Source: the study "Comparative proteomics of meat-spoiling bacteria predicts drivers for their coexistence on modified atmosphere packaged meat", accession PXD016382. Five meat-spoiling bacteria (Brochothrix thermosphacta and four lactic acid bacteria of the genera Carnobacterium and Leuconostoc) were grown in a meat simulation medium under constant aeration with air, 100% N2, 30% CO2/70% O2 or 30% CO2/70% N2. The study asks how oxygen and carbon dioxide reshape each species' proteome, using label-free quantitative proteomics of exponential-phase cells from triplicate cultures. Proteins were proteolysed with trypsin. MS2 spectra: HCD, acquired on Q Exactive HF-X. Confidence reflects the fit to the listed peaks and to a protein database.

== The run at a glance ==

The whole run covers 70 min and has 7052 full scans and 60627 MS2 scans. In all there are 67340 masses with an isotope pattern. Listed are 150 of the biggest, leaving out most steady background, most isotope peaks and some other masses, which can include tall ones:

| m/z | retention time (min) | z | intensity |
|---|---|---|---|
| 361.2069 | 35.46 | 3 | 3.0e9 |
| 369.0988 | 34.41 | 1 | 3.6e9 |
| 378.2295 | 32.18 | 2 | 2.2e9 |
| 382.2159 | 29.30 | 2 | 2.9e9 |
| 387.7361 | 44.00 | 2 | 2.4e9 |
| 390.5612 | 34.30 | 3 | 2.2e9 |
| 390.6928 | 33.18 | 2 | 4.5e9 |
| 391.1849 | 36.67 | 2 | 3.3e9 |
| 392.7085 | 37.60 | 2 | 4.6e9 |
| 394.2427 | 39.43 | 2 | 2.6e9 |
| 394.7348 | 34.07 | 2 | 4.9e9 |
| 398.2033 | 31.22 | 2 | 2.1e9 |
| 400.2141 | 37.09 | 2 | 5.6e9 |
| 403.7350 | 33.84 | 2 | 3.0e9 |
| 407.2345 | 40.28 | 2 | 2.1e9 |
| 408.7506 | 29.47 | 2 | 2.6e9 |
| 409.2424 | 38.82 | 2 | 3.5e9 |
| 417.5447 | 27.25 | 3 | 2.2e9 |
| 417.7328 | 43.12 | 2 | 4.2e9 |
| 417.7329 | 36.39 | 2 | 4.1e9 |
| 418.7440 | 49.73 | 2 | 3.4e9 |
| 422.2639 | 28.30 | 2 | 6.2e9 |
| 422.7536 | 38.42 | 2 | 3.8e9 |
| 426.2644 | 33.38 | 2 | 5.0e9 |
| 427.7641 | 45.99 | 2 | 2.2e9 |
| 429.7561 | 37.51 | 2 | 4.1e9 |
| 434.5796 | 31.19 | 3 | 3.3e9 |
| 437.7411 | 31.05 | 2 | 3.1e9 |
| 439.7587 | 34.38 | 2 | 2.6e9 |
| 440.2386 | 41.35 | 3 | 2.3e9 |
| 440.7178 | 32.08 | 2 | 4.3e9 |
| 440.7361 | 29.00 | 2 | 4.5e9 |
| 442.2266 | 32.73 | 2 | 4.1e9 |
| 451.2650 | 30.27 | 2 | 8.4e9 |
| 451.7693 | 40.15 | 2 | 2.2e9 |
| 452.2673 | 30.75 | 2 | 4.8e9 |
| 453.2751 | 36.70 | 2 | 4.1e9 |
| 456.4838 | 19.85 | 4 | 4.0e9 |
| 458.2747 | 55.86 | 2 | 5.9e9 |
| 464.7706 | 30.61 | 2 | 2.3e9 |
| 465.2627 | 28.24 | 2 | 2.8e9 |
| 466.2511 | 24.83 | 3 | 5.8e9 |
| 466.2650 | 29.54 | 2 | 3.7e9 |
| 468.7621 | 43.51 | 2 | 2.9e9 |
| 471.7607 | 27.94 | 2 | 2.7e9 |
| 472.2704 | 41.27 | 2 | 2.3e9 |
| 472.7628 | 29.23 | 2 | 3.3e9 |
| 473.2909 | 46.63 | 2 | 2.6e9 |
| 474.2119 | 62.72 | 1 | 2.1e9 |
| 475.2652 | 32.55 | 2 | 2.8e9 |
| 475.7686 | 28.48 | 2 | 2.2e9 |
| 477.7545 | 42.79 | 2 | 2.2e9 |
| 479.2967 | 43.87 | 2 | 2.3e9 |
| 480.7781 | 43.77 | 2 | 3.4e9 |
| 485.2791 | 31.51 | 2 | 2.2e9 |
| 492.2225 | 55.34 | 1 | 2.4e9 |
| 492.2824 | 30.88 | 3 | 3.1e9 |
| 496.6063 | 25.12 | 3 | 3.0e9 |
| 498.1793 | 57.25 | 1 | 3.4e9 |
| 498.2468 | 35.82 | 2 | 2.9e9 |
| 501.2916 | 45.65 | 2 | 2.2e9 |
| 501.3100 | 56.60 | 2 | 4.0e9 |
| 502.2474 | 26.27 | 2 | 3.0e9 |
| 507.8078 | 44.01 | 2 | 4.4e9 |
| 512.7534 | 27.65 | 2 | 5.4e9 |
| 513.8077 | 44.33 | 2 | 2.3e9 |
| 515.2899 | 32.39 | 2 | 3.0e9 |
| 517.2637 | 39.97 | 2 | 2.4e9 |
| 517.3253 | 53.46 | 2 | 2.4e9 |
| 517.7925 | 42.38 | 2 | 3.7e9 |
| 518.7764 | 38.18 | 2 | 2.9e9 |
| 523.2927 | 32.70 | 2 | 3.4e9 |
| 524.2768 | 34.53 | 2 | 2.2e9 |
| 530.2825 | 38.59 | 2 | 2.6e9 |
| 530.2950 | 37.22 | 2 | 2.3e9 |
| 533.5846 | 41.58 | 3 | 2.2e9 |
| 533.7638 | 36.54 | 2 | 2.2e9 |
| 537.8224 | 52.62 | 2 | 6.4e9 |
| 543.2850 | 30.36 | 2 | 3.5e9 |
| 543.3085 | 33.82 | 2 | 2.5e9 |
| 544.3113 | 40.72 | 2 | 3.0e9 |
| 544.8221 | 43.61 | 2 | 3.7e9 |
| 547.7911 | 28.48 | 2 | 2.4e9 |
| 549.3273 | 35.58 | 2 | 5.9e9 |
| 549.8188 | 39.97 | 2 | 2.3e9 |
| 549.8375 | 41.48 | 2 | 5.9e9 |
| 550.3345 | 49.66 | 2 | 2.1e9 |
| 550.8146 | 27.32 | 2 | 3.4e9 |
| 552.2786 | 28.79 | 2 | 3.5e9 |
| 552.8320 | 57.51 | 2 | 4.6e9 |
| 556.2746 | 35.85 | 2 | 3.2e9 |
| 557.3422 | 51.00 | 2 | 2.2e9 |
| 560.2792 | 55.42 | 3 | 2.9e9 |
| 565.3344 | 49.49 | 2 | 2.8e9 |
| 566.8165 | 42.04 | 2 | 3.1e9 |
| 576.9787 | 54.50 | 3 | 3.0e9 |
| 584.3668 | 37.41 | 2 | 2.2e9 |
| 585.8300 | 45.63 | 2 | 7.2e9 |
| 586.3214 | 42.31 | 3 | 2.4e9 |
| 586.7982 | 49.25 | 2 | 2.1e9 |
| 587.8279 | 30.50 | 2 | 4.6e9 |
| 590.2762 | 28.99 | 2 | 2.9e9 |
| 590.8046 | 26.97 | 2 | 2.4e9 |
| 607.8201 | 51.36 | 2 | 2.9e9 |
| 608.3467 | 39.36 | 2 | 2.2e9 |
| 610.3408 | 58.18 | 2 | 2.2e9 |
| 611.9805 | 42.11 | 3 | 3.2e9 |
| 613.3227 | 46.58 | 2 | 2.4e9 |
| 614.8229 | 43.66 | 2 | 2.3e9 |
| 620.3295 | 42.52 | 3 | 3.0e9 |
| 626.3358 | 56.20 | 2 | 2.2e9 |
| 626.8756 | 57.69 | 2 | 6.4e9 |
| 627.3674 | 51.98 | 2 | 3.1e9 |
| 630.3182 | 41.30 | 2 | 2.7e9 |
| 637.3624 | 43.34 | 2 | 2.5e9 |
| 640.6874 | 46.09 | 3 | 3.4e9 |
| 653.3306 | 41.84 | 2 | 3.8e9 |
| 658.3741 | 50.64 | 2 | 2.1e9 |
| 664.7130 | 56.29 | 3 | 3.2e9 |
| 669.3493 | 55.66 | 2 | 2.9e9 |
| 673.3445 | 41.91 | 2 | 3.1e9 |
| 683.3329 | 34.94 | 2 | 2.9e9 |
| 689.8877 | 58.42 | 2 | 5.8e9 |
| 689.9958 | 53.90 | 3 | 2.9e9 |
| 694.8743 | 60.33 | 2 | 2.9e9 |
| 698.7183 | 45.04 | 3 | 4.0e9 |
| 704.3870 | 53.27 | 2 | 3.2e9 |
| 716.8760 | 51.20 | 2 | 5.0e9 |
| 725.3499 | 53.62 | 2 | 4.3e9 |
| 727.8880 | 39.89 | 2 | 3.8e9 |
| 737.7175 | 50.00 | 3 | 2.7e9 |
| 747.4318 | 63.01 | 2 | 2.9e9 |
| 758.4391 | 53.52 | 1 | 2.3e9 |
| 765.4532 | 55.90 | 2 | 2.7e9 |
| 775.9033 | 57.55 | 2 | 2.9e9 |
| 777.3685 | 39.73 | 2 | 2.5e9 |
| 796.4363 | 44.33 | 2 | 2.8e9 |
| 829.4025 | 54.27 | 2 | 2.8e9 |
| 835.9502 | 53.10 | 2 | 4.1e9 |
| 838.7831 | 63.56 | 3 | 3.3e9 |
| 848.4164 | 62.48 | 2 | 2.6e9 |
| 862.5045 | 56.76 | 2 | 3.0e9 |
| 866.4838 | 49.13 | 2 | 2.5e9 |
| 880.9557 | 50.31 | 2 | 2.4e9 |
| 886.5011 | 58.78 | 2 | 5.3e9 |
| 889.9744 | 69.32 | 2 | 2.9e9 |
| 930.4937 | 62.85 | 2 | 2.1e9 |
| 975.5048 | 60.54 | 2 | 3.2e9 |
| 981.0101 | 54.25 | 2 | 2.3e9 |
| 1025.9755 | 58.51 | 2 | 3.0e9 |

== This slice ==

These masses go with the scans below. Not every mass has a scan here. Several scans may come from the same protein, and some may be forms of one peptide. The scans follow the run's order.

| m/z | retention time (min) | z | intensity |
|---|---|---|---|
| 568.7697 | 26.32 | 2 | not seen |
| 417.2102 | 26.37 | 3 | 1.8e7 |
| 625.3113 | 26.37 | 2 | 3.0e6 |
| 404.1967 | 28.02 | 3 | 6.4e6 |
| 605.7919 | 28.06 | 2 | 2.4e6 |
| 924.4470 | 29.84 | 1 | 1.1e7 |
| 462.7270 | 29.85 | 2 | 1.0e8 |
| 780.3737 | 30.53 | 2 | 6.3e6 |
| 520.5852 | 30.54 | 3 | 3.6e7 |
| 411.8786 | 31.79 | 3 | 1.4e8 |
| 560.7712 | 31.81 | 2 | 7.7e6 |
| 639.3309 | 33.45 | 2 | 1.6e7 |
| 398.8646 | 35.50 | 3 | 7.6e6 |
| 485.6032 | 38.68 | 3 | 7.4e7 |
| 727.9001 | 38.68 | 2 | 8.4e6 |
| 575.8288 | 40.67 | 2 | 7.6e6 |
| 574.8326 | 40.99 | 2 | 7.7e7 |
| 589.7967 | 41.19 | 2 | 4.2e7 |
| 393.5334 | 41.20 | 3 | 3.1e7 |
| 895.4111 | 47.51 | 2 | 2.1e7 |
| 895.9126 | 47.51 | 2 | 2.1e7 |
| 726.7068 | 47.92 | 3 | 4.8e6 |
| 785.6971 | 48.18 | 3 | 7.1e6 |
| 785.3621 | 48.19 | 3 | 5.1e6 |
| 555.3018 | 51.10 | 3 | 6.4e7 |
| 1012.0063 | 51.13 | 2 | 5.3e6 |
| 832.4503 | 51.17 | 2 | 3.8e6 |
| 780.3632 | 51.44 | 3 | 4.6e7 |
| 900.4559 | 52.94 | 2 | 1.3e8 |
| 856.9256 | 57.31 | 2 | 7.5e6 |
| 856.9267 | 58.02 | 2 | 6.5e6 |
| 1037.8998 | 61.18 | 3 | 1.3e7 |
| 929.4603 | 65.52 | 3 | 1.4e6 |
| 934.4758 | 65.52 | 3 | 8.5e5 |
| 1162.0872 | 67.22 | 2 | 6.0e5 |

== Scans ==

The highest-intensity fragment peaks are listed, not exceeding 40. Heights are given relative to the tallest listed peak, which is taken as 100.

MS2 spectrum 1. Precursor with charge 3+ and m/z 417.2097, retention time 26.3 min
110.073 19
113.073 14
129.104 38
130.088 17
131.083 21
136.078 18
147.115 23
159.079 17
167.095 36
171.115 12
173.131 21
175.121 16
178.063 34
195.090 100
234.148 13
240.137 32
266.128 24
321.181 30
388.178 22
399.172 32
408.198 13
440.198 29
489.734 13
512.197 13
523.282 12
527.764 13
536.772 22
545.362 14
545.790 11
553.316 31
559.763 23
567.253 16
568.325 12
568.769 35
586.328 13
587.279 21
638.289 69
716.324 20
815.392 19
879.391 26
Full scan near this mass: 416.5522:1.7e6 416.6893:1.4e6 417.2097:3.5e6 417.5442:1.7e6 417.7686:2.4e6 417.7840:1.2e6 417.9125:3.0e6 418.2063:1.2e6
Ranking:
- IGTVYEHM[Oxidation]QR - 0.99
Fragment annotation: 175.121 is y1 | 587.279 is y4 | 716.324 is y5 | 879.391 is y6 | 440.198 is y6²⁺ | 489.734 is y7²⁺ | 568.769 is y9²⁺ | 171.115 is b2 | 523.282 is y4-CH4SO | 815.392 is y6-CH4SO | 408.198 is y6-CH4SO²⁺ | 536.772 is y9-CH4SO²⁺ | 559.763 is y9-H2O²⁺ | 110.073 is immonium H | 136.078 is immonium Y

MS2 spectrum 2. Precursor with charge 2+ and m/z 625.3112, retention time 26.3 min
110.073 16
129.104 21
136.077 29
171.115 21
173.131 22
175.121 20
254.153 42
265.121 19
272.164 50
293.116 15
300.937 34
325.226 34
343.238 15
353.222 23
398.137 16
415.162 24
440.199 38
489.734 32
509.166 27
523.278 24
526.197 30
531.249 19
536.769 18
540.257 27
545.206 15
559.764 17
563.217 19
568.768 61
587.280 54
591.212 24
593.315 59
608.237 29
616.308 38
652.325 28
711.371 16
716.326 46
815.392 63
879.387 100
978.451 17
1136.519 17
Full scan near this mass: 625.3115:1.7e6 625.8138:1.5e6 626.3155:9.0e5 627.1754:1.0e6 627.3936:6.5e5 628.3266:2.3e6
The same neutral mass as scan 1, at another charge and at about the same time. The peaks in common include scan 1's b2, y1, y4, y5, y6, y6²⁺, y7²⁺ and y9²⁺.
Ranking:
- IGTVYEHM[Oxidation]QR - 0.99
Fragment annotation: 175.121 is y1 | 587.280 is y4 | 716.326 is y5 | 879.387 is y6 | 440.199 is y6²⁺ | 978.451 is y7 | 489.734 is y7²⁺ | 540.257 is y8²⁺ | 1136.519 is y9 | 568.768 is y9²⁺ | 171.115 is b2 | 272.164 is b3 | 523.278 is y4-CH4SO | 652.325 is y5-CH4SO | 815.392 is y6-CH4SO | 531.249 is y8-H2O²⁺ | 536.769 is y9-CH4SO²⁺ | 559.764 is y9-H2O²⁺ | 254.153 is b3-H2O | 353.222 is b4-H2O | 593.315 is precursor-CH4SO²⁺ | 616.308 is precursor-H2O²⁺ | 265.121 is internal YE-CO | 293.116 is internal YE | 110.073 is immonium H | 136.077 is immonium Y

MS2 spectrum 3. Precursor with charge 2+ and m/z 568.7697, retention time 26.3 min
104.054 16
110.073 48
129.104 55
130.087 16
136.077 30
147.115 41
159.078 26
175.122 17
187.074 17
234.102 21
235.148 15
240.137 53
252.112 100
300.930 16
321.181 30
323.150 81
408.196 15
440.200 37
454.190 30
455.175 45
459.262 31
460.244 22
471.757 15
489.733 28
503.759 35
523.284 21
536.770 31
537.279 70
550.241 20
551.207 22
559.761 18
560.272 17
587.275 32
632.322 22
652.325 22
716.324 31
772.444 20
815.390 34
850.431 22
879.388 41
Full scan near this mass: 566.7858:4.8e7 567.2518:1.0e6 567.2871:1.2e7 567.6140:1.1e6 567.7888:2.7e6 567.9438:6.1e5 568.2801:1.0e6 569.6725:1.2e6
Compared with scan 1, the neutral mass is about 113.08 Da lighter. The peaks in common include that scan's y1, y4, y5, y6, y6²⁺ and y7²⁺.
Ranking:
- GTVYEHM[Oxidation]QR - 0.98
Fragment annotation: 175.122 is y1 | 587.275 is y4 | 716.324 is y5 | 879.388 is y6 | 440.200 is y6²⁺ | 489.733 is y7²⁺ | 159.078 is b2 | 523.284 is y4-CH4SO | 652.325 is y5-CH4SO | 815.390 is y6-CH4SO | 408.196 is y6-CH4SO²⁺ | 240.137 is b3-H2O | 536.770 is precursor-CH4SO²⁺ | 559.761 is precursor-H2O²⁺ | 104.054 is immonium M | 110.073 is immonium H | 136.077 is immonium Y

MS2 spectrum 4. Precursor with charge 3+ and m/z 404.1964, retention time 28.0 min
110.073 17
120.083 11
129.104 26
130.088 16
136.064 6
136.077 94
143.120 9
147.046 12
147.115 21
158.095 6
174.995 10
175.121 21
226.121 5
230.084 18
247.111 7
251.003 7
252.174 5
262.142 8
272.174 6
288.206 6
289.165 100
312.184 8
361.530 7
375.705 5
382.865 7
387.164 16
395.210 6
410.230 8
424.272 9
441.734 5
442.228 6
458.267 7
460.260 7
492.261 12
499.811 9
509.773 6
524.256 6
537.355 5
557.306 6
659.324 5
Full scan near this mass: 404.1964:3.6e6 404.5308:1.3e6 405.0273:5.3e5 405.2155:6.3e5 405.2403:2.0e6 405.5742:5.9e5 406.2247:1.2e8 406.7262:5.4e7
Ranking:
- YM[Oxidation]QLHM[Oxidation]IDK - 0.99
Fragment annotation: 147.115 is y1 | 262.142 is y2 | 659.324 is y5 | 524.256 is y8²⁺ | 130.088 is y1-NH3 | 441.734 is y7-H2O²⁺ | 442.228 is y7-NH3²⁺ | 110.073 is immonium H | 136.077 is immonium Y

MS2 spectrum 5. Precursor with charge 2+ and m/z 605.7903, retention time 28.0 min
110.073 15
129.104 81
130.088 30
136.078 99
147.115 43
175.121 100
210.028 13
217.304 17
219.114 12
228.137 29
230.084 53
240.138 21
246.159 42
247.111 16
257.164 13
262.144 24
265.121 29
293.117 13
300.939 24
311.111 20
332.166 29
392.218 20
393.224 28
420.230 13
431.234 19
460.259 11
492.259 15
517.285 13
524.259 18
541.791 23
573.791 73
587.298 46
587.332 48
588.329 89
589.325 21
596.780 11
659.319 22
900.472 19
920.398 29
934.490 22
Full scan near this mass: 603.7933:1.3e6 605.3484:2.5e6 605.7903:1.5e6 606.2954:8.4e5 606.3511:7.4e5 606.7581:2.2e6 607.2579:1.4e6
Same neutral mass as scan 4, in a different charge state and at about the same time. Shared peaks include scan 4's y1, y2 and y8²⁺.
Ranking:
- YM[Oxidation]QLHM[Oxidation]IDK - 0.99
Fragment annotation: 147.115 is y1 | 262.144 is y2 | 900.472 is y7 | 524.259 is y8²⁺ | 311.111 is b2 | 129.104 is y1-H2O | 130.088 is y1-NH3 | 492.259 is y8-CH4SO²⁺ | 247.111 is b2-CH4SO | 573.791 is precursor-CH4SO²⁺ | 110.073 is immonium H | 136.078 is immonium Y

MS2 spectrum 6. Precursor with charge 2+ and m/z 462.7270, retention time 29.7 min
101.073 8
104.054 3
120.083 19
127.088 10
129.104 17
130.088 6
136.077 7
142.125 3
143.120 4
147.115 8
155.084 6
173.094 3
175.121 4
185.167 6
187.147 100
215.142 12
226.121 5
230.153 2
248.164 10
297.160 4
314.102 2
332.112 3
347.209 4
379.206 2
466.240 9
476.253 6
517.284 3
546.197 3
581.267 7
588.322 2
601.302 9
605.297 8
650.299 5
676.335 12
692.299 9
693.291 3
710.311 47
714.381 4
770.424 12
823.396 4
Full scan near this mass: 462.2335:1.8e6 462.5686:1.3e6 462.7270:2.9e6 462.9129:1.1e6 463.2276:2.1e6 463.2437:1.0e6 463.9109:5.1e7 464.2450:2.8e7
Ranking:
- TIEDSMTK - 0.99
Fragment annotation: 147.115 is y1 | 248.164 is y2 | 379.206 is y3 | 466.240 is y4 | 581.267 is y5 | 710.311 is y6 | 823.396 is y7 | 215.142 is b2 | 129.104 is y1-H2O | 130.088 is y1-NH3 | 230.153 is y2-H2O | 692.299 is y6-H2O | 693.291 is y6-NH3 | 187.147 is a2 | 314.102 is internal EDS-H2O | 332.112 is internal EDS | 104.054 is immonium M

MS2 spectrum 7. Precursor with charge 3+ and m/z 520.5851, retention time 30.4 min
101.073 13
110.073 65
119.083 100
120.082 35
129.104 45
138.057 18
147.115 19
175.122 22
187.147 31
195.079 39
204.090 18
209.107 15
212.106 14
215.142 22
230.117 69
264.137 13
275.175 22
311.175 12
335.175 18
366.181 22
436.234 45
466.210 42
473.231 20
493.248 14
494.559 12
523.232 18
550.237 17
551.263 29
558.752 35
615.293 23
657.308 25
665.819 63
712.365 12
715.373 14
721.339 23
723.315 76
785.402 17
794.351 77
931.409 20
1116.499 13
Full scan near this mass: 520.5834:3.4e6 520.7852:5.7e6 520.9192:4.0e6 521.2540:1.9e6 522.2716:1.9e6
Ranking:
- TQTLANHAGDDNFR - 0.99
Fragment annotation: 175.122 is y1 | 436.234 is y3 | 551.263 is y4 | 723.315 is y6 | 794.351 is y7 | 931.409 is y8 | 466.210 is y8²⁺ | 523.232 is y9²⁺ | 1116.499 is y10 | 558.752 is y10²⁺ | 615.293 is y11²⁺ | 665.819 is y12²⁺ | 230.117 is b2 | 550.237 is y10-NH3²⁺ | 657.308 is y12-NH3²⁺ | 721.339 is y13-NH3²⁺ | 212.106 is b2-H2O | 187.147 is internal TL-CO | 209.107 is internal HA | 215.142 is internal TL | 101.073 is immonium Q | 110.073 is immonium H | 120.082 is immonium F

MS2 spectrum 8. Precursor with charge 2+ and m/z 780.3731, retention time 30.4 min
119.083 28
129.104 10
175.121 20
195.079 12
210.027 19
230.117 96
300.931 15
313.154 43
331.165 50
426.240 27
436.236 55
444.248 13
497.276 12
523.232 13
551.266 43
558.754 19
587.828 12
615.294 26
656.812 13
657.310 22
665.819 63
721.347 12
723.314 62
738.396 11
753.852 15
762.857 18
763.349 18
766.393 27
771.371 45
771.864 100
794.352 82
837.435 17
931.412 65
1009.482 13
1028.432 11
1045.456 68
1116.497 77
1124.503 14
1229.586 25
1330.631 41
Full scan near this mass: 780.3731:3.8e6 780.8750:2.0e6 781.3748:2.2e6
Same neutral mass as scan 7, in a different charge state and at about the same time. Shared peaks include that scan's y6, y7, y8, y9²⁺, y10, y10²⁺, y11²⁺ and y12²⁺.
Ranking:
- TQTLANHAGDDNFR - 0.99
Fragment annotation: 175.121 is y1 | 436.236 is y3 | 551.266 is y4 | 723.314 is y6 | 794.352 is y7 | 931.412 is y8 | 1045.456 is y9 | 523.232 is y9²⁺ | 1116.497 is y10 | 558.754 is y10²⁺ | 1229.586 is y11 | 615.294 is y11²⁺ | 1330.631 is y12 | 665.819 is y12²⁺ | 230.117 is b2 | 331.165 is b3 | 444.248 is b4 | 766.393 is b7 | 837.435 is b8 | 1009.482 is b10 | 1124.503 is b11 | 1028.432 is y9-NH3 | 656.812 is y12-H2O²⁺ | 657.310 is y12-NH3²⁺ | 313.154 is b3-H2O | 426.240 is b4-H2O | 497.276 is b5-H2O | 738.396 is a7 | 771.371 is precursor-H2O²⁺ | 771.864 is precursor-NH3²⁺

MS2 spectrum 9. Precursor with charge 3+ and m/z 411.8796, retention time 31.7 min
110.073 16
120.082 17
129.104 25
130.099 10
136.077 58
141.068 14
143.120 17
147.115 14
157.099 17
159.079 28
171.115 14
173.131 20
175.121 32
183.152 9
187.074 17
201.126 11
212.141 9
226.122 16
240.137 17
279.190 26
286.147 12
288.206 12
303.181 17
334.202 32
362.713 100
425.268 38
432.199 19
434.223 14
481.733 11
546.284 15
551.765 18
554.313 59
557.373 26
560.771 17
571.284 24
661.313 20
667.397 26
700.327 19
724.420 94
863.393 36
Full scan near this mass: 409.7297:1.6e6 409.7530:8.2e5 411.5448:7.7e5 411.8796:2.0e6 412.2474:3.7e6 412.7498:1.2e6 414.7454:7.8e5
Compared with scan 1, this peptide measures about 15.99 Da lighter. Recurring here: scan 1's b2 and y1. Shifted by that mass, divided by the ion's charge: that scan's y4 to 571.284, y5 to 700.327, y6 to 863.393, y6²⁺ to 432.199, y7²⁺ to 481.733.
Ranking:
- IGTVYEHMQR - 0.99
Fragment annotation: 175.121 is y1 | 303.181 is y2 | 434.223 is y3 | 571.284 is y4 | 286.147 is y4²⁺ | 700.327 is y5 | 863.393 is y6 | 432.199 is y6²⁺ | 481.733 is y7²⁺ | 560.771 is y9²⁺ | 171.115 is b2 | 551.765 is y9-H2O²⁺ | 143.120 is a2 | 110.073 is immonium H | 136.077 is immonium Y

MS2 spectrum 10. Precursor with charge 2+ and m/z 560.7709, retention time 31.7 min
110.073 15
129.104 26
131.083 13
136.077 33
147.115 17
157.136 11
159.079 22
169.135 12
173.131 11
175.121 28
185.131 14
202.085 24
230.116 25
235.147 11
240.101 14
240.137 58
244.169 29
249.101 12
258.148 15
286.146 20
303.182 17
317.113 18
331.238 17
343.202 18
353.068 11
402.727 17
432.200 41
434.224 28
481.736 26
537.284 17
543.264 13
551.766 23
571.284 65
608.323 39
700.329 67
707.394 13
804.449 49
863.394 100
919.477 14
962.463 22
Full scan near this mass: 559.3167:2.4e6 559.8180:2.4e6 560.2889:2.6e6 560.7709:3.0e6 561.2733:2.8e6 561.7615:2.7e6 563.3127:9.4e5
Relative to scan 3, the neutral mass is about 16.00 Da lighter. Recurring here: that scan's b2 and y1. Shifted by that mass, divided by the ion's charge: that scan's y4 to 571.284, y5 to 700.329, y6 to 863.394, y6²⁺ to 432.200, y7²⁺ to 481.736.
Ranking:
- GTVYEHMQR - 0.99
Fragment annotation: 175.121 is y1 | 303.182 is y2 | 434.224 is y3 | 571.284 is y4 | 286.146 is y4²⁺ | 700.329 is y5 | 863.394 is y6 | 432.200 is y6²⁺ | 962.463 is y7 | 481.736 is y7²⁺ | 159.079 is b2 | 258.148 is b3 | 240.137 is b3-H2O | 131.083 is a2 | 551.766 is precursor-H2O²⁺ | 110.073 is immonium H | 136.077 is immonium Y

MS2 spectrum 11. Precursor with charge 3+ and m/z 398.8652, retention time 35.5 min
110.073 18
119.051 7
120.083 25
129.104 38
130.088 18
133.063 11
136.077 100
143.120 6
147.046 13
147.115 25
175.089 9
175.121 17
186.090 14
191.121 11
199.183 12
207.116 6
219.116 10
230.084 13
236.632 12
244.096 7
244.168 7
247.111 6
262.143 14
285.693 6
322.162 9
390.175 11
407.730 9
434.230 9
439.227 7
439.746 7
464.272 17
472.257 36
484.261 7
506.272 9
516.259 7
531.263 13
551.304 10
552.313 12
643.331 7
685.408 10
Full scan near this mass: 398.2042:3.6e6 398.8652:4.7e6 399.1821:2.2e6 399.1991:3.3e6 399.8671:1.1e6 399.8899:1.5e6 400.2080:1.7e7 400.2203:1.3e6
Against scan 5, this peptide measures about 15.99 Da lighter. Recurring here: that scan's y1 and y2. Shifted by that mass, divided by the ion's charge: scan 5's y8²⁺ to 516.259.
Ranking:
- YM[Oxidation]QLHMIDK - 0.99
Fragment annotation: 147.115 is y1 | 262.143 is y2 | 506.272 is y4 | 643.331 is y5 | 516.259 is y8²⁺ | 129.104 is y1-H2O | 130.088 is y1-NH3 | 434.230 is y7-NH3²⁺ | 484.261 is y8-CH4SO²⁺ | 247.111 is b2-CH4SO | 110.073 is immonium H | 136.077 is immonium Y

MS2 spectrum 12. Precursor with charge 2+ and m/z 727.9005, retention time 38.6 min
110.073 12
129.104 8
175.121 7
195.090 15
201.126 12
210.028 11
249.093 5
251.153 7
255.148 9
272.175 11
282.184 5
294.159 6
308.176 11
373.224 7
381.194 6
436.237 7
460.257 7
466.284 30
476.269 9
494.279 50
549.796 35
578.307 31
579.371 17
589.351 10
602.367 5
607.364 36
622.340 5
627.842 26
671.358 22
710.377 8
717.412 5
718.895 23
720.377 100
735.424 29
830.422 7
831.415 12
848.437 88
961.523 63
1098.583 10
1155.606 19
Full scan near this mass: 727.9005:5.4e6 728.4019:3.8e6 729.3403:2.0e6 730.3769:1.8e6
Ranking:
- LSVGHIQPYSTPR - 0.99
Fragment annotation: 175.121 is y1 | 272.175 is y2 | 373.224 is y3 | 460.257 is y4 | 720.377 is y6 | 848.437 is y7 | 961.523 is y8 | 1098.583 is y9 | 549.796 is y9²⁺ | 1155.606 is y10 | 578.307 is y10²⁺ | 627.842 is y11²⁺ | 671.358 is y12²⁺ | 201.126 is b2 | 494.279 is b5 | 607.364 is b6 | 735.424 is b7 | 255.148 is y2-NH3 | 830.422 is y7-H2O | 831.415 is y7-NH3 | 282.184 is b3-H2O | 476.269 is b5-H2O | 589.351 is b6-H2O | 717.412 is b7-H2O | 466.284 is a5 | 579.371 is a6 | 718.895 is precursor-H2O²⁺ | 195.090 is internal GH | 251.153 is internal HI | 294.159 is internal VGH | 308.176 is internal GHI | 381.194 is internal SVGH | 436.237 is internal GHIQ | 110.073 is immonium H

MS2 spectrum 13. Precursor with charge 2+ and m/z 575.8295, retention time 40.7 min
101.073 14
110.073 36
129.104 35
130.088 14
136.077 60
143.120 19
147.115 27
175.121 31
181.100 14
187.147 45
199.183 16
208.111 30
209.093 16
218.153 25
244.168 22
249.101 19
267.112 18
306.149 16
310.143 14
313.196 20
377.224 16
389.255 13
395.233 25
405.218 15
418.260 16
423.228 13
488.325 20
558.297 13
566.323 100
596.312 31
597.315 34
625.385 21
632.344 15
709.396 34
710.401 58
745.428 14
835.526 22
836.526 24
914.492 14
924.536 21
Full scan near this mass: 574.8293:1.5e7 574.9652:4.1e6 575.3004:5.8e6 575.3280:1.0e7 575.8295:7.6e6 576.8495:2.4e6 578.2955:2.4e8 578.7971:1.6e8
Ranking:
- AAYVIVDAATR picked at isotope +1 - 0.55
Fragment annotation: 175.121 is y1 | 632.344 is y6 | 745.428 is y7 | 306.149 is b3 | 405.218 is b4 | 377.224 is a4 | 566.323 is precursor-H2O²⁺ | 136.077 is immonium Y

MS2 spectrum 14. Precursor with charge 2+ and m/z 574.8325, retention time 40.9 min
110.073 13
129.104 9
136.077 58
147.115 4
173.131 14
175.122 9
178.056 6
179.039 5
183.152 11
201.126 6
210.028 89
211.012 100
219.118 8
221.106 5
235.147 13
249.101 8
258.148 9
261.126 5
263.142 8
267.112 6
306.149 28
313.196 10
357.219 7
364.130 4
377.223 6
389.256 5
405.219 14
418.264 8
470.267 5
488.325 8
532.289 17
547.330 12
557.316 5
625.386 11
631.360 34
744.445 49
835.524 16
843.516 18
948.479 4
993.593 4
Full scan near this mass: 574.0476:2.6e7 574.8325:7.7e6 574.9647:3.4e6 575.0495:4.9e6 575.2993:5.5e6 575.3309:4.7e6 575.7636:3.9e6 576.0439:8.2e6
Ranking:
- AAYVIVNAATR - 0.99
Fragment annotation: 175.122 is y1 | 532.289 is y5 | 631.360 is y6 | 744.445 is y7 | 843.516 is y8 | 306.149 is b3 | 405.219 is b4 | 377.223 is a4 | 136.077 is immonium Y
Probably mixed in: EHDANYSAPLHVTLR (3+), giving 267.112 is b2 | 389.256 is y3 | 488.325 is y4 | 625.386 is y5 | 835.524 is y7 | 993.593 is y9

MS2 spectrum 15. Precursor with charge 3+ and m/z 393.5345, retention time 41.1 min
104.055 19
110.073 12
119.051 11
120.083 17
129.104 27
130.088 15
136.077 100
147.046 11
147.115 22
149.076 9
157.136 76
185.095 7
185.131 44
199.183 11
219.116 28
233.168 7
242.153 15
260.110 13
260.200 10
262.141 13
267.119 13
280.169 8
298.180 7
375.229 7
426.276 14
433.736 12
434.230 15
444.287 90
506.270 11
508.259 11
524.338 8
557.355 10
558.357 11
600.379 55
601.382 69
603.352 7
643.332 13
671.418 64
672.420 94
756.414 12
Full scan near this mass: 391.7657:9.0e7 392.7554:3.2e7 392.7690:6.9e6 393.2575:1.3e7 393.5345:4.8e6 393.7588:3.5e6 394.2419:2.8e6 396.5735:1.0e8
Relative to scan 11, this peptide measures about 15.99 Da lighter. Recurring here: that scan's y1, y2, y4 and y5. Moved by the same mass, divided by the ion's charge: scan 11's y8²⁺ to 508.259.
Ranking:
- YMQLHMIDK - 0.99
Fragment annotation: 147.115 is y1 | 262.141 is y2 | 375.229 is y3 | 506.270 is y4 | 643.332 is y5 | 756.414 is y6 | 508.259 is y8²⁺ | 129.104 is y1-H2O | 130.088 is y1-NH3 | 433.736 is y7-H2O²⁺ | 434.230 is y7-NH3²⁺ | 267.119 is a2 | 104.055 is immonium M | 110.073 is immonium H | 136.077 is immonium Y

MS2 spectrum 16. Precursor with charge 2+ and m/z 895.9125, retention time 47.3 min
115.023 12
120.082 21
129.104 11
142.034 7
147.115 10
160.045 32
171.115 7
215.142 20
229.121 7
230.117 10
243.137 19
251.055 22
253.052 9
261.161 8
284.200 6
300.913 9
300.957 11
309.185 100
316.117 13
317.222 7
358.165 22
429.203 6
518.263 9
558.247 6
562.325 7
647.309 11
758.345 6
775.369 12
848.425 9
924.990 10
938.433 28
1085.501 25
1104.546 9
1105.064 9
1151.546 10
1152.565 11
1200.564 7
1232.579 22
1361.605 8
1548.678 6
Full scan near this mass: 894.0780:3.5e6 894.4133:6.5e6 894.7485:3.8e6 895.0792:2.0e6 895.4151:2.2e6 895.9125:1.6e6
Ranking:
- LEDAEFFYQEDQQK picked at isotope +1 - 0.99
Fragment annotation: 147.115 is y1 | 518.263 is y4 | 647.309 is y5 | 775.369 is y6 | 938.433 is y7 | 1085.501 is y8 | 1232.579 is y9 | 243.137 is b2 | 358.165 is b3 | 429.203 is b4 | 558.247 is b5 | 129.104 is y1-H2O | 758.345 is y6-NH3 | 215.142 is a2 | 316.117 is internal EDA | 120.082 is immonium F

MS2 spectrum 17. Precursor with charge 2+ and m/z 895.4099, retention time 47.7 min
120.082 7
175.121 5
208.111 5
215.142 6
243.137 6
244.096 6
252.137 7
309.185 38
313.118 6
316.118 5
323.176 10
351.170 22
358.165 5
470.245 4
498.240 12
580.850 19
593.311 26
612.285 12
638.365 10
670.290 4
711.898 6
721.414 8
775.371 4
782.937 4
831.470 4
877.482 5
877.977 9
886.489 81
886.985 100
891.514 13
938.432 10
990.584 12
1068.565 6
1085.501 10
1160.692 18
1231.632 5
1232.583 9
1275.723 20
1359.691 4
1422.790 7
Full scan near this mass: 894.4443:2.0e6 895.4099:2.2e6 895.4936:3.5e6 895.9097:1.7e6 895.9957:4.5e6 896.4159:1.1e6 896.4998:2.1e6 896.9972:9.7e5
Ranking:
- LEDAEFFYQEDQQK - 0.90
Fragment annotation: 775.371 is y6 | 938.432 is y7 | 1085.501 is y8 | 243.137 is b2 | 358.165 is b3 | 215.142 is a2 | 120.082 is immonium F
Probably mixed in: QPAAFNGIVGLKPTYGR (2+), giving 175.121 is y1 | 593.311 is y5 | 891.514 is y8 | 990.584 is y9 | 1160.692 is y11

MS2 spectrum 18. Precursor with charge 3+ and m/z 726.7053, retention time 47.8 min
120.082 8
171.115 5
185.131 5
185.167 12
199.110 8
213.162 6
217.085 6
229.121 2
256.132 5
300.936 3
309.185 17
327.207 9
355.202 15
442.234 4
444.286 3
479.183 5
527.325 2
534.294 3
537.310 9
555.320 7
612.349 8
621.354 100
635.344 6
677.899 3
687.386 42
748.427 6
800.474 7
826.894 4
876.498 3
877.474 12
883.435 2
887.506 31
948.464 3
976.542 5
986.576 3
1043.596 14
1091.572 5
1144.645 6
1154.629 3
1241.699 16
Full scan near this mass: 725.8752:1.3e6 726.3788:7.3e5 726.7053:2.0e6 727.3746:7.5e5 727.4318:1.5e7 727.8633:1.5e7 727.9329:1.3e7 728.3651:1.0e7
Ranking:
- LAVELSDVSSESEALSEEKR - 0.60
Fragment annotation: 826.894 is y15²⁺ | 883.435 is y16²⁺ | 185.131 is b2

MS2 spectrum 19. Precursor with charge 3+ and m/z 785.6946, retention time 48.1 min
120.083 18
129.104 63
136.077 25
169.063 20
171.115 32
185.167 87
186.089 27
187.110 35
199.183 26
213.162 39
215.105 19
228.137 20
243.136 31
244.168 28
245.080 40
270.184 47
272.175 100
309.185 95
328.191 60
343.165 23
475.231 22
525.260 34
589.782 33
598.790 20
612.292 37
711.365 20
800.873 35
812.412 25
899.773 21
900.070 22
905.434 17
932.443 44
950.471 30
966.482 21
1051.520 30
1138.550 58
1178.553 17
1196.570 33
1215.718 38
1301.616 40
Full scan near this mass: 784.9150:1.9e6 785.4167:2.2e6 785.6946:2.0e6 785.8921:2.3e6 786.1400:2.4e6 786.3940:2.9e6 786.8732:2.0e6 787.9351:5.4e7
Ranking:
- GQGM[Oxidation]TPENFEEHDGYVWLTK picked at isotope +1 - 0.40
Fragment annotation: 932.443 is y15²⁺ | 186.089 is b2 | 129.104 is y1-H2O | 169.063 is b2-NH3 | 120.083 is immonium F | 136.077 is immonium Y

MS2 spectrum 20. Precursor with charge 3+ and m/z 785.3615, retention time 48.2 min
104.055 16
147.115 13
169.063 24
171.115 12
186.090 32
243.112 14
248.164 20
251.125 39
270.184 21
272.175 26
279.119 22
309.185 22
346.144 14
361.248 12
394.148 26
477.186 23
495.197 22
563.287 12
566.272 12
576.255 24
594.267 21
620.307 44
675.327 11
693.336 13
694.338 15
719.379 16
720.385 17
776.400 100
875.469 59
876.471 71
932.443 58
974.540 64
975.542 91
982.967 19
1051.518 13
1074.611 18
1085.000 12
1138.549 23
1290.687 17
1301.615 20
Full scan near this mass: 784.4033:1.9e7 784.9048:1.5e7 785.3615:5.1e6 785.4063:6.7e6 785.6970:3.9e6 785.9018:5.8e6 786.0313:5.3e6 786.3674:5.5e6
Ranking:
- GQGM[Oxidation]TPENFEEHDGYVWLTK - 0.90
Fragment annotation: 147.115 is y1 | 248.164 is y2 | 361.248 is y3 | 932.443 is y15²⁺ | 982.967 is y16²⁺ | 1085.000 is y18²⁺ | 186.090 is b2 | 243.112 is b3 | 169.063 is b2-NH3 | 104.055 is immonium M

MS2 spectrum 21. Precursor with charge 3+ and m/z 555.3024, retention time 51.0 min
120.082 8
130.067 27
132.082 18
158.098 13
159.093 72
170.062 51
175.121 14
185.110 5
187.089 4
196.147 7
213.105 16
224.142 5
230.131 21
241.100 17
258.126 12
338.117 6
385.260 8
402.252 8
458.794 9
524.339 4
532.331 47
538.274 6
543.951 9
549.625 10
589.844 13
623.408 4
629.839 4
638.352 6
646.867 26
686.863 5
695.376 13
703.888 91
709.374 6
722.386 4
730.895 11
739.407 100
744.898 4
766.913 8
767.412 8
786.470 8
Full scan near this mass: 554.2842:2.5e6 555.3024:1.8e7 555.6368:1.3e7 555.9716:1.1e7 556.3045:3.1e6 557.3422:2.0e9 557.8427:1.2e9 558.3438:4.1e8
Ranking:
- WANNDFLYVRPIR - 0.99
Fragment annotation: 175.121 is y1 | 385.260 is y3 | 402.252 is y6²⁺ | 458.794 is y7²⁺ | 532.331 is y8²⁺ | 589.844 is y9²⁺ | 646.867 is y10²⁺ | 703.888 is y11²⁺ | 739.407 is y12²⁺ | 258.126 is b2 | 524.339 is y4-NH3 | 623.408 is y5-NH3 | 786.470 is y6-NH3 | 638.352 is y10-NH3²⁺ | 695.376 is y11-NH3²⁺ | 730.895 is y12-NH3²⁺ | 230.131 is a2 | 549.625 is precursor-NH3³⁺ | 120.082 is immonium F | 159.093 is immonium W

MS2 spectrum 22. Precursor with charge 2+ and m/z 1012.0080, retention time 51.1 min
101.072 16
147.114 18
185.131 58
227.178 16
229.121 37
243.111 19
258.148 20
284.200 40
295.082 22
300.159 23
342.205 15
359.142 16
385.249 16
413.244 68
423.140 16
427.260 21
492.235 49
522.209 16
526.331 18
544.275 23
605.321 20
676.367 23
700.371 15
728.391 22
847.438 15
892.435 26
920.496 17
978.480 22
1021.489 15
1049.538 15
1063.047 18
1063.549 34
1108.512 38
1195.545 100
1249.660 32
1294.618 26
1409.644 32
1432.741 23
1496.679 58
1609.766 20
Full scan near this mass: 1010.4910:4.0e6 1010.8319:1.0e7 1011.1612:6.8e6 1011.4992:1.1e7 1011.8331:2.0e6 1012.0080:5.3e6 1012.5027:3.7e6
Ranking:
- LAVELSDVSSESEALSEEK picked at isotope +1 - 0.99
Fragment annotation: 147.114 is y1 | 492.235 is y4 | 605.321 is y5 | 892.435 is y8 | 1021.489 is y9 | 1108.512 is y10 | 1195.545 is y11 | 1294.618 is y12 | 1409.644 is y13 | 1496.679 is y14 | 1609.766 is y15 | 185.131 is b2 | 284.200 is b3 | 413.244 is b4 | 526.331 is b5 | 728.391 is b7 | 258.148 is y2-H2O | 385.249 is a4 | 229.121 is internal VE | 300.159 is internal AVE | 342.205 is internal VEL

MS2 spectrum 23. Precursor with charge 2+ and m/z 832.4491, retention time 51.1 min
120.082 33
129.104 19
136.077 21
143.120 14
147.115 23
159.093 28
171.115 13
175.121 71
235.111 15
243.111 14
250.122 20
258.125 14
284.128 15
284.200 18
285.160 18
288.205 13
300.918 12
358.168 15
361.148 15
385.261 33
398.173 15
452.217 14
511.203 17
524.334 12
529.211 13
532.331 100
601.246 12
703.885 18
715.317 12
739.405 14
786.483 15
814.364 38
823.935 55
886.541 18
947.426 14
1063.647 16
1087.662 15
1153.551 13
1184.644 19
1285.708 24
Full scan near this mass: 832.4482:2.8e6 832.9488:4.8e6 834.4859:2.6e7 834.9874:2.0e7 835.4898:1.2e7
The same neutral mass as scan 21, at another charge and at about the same time. Recurring here: scan 21's b2, y1, y3, y8²⁺, y11²⁺ and y12²⁺.
Ranking:
- WANNDFLYVRPIR - 0.99
Fragment annotation: 175.121 is y1 | 288.205 is y2 | 385.261 is y3 | 1063.647 is y8 | 532.331 is y8²⁺ | 703.885 is y11²⁺ | 739.405 is y12²⁺ | 258.125 is b2 | 601.246 is b5 | 524.334 is y4-NH3 | 786.483 is y6-NH3 | 823.935 is precursor-NH3²⁺ | 120.082 is immonium F | 136.077 is immonium Y | 159.093 is immonium W

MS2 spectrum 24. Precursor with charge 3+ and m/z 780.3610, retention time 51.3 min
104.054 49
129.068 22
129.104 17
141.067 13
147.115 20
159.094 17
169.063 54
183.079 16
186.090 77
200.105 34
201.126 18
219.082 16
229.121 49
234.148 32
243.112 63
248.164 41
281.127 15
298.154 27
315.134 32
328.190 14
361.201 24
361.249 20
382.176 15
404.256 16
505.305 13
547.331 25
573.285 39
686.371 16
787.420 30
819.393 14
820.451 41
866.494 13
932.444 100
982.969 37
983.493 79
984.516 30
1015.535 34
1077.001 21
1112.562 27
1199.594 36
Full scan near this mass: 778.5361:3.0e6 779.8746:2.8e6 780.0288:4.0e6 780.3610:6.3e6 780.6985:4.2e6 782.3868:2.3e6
Ranking:
- GQGMTPENFEEHDGYVWLTK picked at isotope +1 - 0.99
Fragment annotation: 147.115 is y1 | 248.164 is y2 | 361.249 is y3 | 547.331 is y4 | 866.494 is y7 | 819.393 is y13²⁺ | 932.444 is y15²⁺ | 982.969 is y16²⁺ | 1077.001 is y18²⁺ | 186.090 is b2 | 243.112 is b3 | 129.104 is y1-H2O | 169.063 is b2-NH3 | 104.054 is immonium M | 159.094 is immonium W

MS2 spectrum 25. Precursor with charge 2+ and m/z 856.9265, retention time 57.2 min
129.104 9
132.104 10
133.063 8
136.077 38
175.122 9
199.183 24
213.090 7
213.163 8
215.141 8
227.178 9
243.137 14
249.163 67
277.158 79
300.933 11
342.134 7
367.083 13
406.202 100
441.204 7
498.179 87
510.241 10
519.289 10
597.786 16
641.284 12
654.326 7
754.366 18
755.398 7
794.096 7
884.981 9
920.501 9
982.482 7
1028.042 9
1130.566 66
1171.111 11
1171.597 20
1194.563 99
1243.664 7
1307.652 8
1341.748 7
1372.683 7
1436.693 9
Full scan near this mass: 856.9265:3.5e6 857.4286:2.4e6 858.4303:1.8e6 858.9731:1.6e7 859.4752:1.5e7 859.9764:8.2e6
Ranking:
- YLELPDEVLMTSM[Oxidation]R - 0.95
- YLELPDEVLM[Oxidation]TSMR - 0.05
The doubt is over which residue is modified.
Fragment annotation for the first candidate: 175.122 is y1 | 510.241 is y4 | 641.284 is y5 | 754.366 is y6 | 982.482 is y8 | 1194.563 is y10 | 597.786 is y10²⁺ | 1307.652 is y11 | 654.326 is y11²⁺ | 1436.693 is y12 | 277.158 is b2 | 406.202 is b3 | 519.289 is b4 | 1130.566 is y10-CH4SO | 249.163 is a2 | 213.090 is internal PD | 213.163 is internal VL | 215.141 is internal LE-CO | 243.137 is internal LE | 342.134 is internal PDE | 441.204 is internal PDEV | 136.077 is immonium Y

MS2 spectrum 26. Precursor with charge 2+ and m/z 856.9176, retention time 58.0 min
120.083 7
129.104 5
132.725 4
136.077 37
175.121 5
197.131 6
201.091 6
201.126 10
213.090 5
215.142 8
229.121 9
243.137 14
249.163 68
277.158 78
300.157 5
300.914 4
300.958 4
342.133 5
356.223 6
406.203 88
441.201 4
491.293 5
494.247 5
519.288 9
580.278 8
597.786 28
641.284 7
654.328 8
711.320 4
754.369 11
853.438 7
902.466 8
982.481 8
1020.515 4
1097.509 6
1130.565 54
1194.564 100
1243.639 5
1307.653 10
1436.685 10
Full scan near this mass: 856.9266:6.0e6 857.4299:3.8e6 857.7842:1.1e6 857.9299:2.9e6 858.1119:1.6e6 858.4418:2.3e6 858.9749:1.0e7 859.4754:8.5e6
The same precursor as scan 25. A modification may sit on another residue here, which would move the fragments between the two sites. The peaks in common include scan 25's y5, y6, y8, y10, y10²⁺, y11, y11²⁺ and y12.
Ranking:
- YLELPDEVLM[Oxidation]TSMR - 0.85
Fragment annotation: 175.121 is y1 | 494.247 is y4 | 641.284 is y5 | 754.369 is y6 | 853.438 is y7 | 982.481 is y8 | 1097.509 is y9 | 1194.564 is y10 | 597.786 is y10²⁺ | 1307.653 is y11 | 654.328 is y11²⁺ | 1436.685 is y12 | 277.158 is b2 | 406.203 is b3 | 519.288 is b4 | 1130.565 is y10-CH4SO | 249.163 is a2 | 491.293 is a4 | 201.126 is internal EV-CO | 213.090 is internal PD | 215.142 is internal LE-CO | 229.121 is internal EV | 243.137 is internal LE | 342.133 is internal PDE | 356.223 is internal LEL | 441.201 is internal PDEV | 136.077 is immonium Y

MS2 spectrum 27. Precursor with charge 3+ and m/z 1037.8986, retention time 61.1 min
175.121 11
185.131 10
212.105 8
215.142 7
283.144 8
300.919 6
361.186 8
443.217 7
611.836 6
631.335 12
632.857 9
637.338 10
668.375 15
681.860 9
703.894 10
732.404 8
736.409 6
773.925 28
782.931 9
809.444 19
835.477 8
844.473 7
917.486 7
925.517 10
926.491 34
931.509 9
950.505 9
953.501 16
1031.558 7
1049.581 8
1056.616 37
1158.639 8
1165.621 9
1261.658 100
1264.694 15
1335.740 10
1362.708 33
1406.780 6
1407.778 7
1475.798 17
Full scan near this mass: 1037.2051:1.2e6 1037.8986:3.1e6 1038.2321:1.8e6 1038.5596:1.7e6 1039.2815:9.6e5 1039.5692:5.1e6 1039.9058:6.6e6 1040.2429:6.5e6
Ranking:
- LALDGDVRPDIVAAGTALTPDVDVVYIADR picked at isotope +1 - 0.99
Fragment annotation: 175.121 is y1 | 361.186 is y3 | 637.338 is y5 | 736.409 is y6 | 835.477 is y7 | 950.505 is y8 | 1049.581 is y9 | 1261.658 is y11 | 631.335 is y11²⁺ | 1362.708 is y12 | 681.860 is y12²⁺ | 1475.798 is y13 | 773.925 is y14²⁺ | 185.131 is b2 | 632.857 is b12²⁺ | 1335.740 is b13 | 668.375 is b13²⁺ | 1406.780 is b14 | 703.894 is b14²⁺ | 732.404 is b15²⁺ | 782.931 is b16²⁺ | 925.517 is b19²⁺ | 1031.558 is b21²⁺ | 809.444 is b17-H2O²⁺ | 215.142 is internal LT | 1407.778 is b14 iso1

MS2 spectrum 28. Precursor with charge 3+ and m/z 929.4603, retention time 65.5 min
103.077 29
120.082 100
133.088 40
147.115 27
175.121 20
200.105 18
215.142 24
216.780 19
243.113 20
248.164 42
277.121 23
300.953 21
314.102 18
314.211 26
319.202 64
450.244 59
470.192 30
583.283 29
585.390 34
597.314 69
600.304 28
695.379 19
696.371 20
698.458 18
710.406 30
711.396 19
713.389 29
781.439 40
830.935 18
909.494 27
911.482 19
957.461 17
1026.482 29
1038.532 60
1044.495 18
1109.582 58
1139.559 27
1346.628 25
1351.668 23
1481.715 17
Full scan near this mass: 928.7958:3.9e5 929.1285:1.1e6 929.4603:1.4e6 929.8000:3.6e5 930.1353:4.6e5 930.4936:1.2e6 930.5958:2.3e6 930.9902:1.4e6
Ranking:
- QATEGLIDESLFEN[Deamidated]QAEQALFMATK picked at isotope +1 - 0.70
- QATEGLIDESLFENQ[Deamidated]AEQALFMATK picked at isotope +1 - 0.10
- QATEGLIDESLFENQAEQALFMATK picked at isotope +2 - 0.10
Either deamidation, or the instrument picked a heavier isotope.
Fragment annotation for the first candidate: 147.115 is y1 | 248.164 is y2 | 319.202 is y3 | 450.244 is y4 | 597.314 is y5 | 710.406 is y6 | 781.439 is y7 | 909.494 is y8 | 1038.532 is y9 | 1109.582 is y10 | 1481.715 is y13 | 200.105 is b2 | 600.304 is b6 | 713.389 is b7 | 957.461 is b9 | 1044.495 is b10 | 470.192 is b5-NH3 | 583.283 is b6-NH3 | 695.379 is b7-H2O | 696.371 is b7-NH3 | 1026.482 is b10-H2O | 1139.559 is b11-H2O | 277.121 is internal FE | 120.082 is immonium F

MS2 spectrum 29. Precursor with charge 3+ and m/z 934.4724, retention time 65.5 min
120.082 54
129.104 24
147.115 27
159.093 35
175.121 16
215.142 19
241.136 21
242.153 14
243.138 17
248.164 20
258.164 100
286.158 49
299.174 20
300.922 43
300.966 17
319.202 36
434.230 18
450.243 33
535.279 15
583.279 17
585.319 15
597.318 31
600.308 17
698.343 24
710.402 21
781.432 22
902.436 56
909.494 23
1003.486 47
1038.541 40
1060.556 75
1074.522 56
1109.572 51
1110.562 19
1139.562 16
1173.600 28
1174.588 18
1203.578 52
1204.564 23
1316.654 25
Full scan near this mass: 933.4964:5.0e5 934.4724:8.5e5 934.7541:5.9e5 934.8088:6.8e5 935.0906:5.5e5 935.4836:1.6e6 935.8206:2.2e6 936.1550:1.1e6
Ranking:
- QATEGLIDESLFENQAEQALFM[Oxidation]ATK picked at isotope +1 - 0.30
Fragment annotation: 147.115 is y1 | 248.164 is y2 | 319.202 is y3 | 600.308 is b6 | 583.279 is b6-NH3 | 1139.562 is b11-H2O | 120.082 is immonium F

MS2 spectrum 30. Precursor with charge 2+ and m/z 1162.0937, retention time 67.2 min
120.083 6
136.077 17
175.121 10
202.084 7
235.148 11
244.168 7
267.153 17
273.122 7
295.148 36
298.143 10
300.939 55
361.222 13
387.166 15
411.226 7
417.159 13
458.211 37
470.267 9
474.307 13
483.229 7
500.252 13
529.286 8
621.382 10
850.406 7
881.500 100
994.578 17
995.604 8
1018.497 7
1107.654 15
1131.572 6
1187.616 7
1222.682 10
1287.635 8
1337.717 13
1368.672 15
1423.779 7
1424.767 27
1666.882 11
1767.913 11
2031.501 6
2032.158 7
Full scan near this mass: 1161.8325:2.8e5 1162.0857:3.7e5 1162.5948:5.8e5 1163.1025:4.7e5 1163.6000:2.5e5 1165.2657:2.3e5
Ranking:
- FFYVTNQSNDLLPYFLSVR - 0.90
Fragment annotation: 175.121 is y1 | 361.222 is y3 | 474.307 is y4 | 621.382 is y5 | 881.500 is y7 | 994.578 is y8 | 1107.654 is y9 | 1222.682 is y10 | 1423.779 is y12 | 295.148 is b2 | 458.211 is b3 | 267.153 is a2 | 202.084 is internal SN | 120.083 is immonium F | 136.077 is immonium Y

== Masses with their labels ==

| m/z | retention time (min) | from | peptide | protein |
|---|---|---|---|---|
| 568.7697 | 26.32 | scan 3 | GTVYEHM[Oxidation]QR | glyS |
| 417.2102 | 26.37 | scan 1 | IGTVYEHM[Oxidation]QR | glyS |
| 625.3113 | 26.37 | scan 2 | IGTVYEHM[Oxidation]QR | glyS |
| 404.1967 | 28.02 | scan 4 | YM[Oxidation]QLHM[Oxidation]IDK | glyS |
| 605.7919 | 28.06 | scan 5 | YM[Oxidation]QLHM[Oxidation]IDK | glyS |
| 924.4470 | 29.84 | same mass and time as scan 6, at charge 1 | TIEDSMTK | glyS |
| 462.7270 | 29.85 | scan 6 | TIEDSMTK | glyS |
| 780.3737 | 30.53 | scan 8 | TQTLANHAGDDNFR | glyS |
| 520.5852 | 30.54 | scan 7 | TQTLANHAGDDNFR | glyS |
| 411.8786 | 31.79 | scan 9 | IGTVYEHMQR | glyS |
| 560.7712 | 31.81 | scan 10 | GTVYEHMQR | glyS |
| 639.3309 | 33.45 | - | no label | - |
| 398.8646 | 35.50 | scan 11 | YM[Oxidation]QLHMIDK | glyS |
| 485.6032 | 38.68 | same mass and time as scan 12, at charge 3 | LSVGHIQPYSTPR | glyS |
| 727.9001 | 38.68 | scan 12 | LSVGHIQPYSTPR | glyS |
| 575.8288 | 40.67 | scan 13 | AAYVIVDAATR picked at isotope +1 (uncertain) | glyS (or a close relative), if the peptide is right |
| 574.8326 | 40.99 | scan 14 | AAYVIVNAATR | glyS |
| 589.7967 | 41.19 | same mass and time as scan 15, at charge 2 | YMQLHMIDK | glyS |
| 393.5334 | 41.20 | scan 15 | YMQLHMIDK | glyS |
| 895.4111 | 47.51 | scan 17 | LEDAEFFYQEDQQK | glyS |
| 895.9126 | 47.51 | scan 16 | LEDAEFFYQEDQQK picked at isotope +1 | glyS |
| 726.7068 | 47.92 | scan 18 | LAVELSDVSSESEALSEEKR (uncertain) | glyS, if the peptide is right |
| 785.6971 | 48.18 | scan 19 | GQGM[Oxidation]TPENFEEHDGYVWLTK picked at isotope +1 (only a guess) | glyS, if the peptide is right |
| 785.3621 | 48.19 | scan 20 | GQGM[Oxidation]TPENFEEHDGYVWLTK | glyS |
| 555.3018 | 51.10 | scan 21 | WANNDFLYVRPIR | glyS |
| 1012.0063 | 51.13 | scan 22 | LAVELSDVSSESEALSEEK picked at isotope +1 | glyS |
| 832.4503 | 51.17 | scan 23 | WANNDFLYVRPIR | glyS |
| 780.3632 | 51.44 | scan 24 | GQGMTPENFEEHDGYVWLTK picked at isotope +1 | glyS |
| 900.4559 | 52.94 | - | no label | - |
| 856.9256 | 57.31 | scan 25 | YLELPDEVLMTSM[Oxidation]R (site uncertain) | glyS |
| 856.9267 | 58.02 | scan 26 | YLELPDEVLM[Oxidation]TSMR | glyS |
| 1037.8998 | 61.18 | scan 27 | LALDGDVRPDIVAAGTALTPDVDVVYIADR picked at isotope +1 | glyS |
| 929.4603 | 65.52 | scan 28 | QATEGLIDESLFEN[Deamidated]QAEQALFMATK picked at isotope +1 (uncertain) | glyS |
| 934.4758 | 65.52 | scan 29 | QATEGLIDESLFENQAEQALFM[Oxidation]ATK picked at isotope +1 (only a guess) | glyS, if the peptide is right |
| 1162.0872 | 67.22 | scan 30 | FFYVTNQSNDLLPYFLSVR | glyS |

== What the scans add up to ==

- Scans 1, 2, 3, 4, 5, 6, 7, 8, 9, 10, 11, 12, 14, 15, 16, 17, 20, 21, 22, 23, 24, 25, 26, 27, 28 and 30: 15 peptides of Glycine--tRNA ligase beta subunit (glyS, A0ABS7V3V9). These scans cover residues 38-50, 52-70, 95-114, 144-156, 205-215, 266-279, 284-302, 324-345, 355-364, 534-577, 593-617 and 664-672 of its 686 residues. Scans 13, 18, 19 and 29 may belong here too.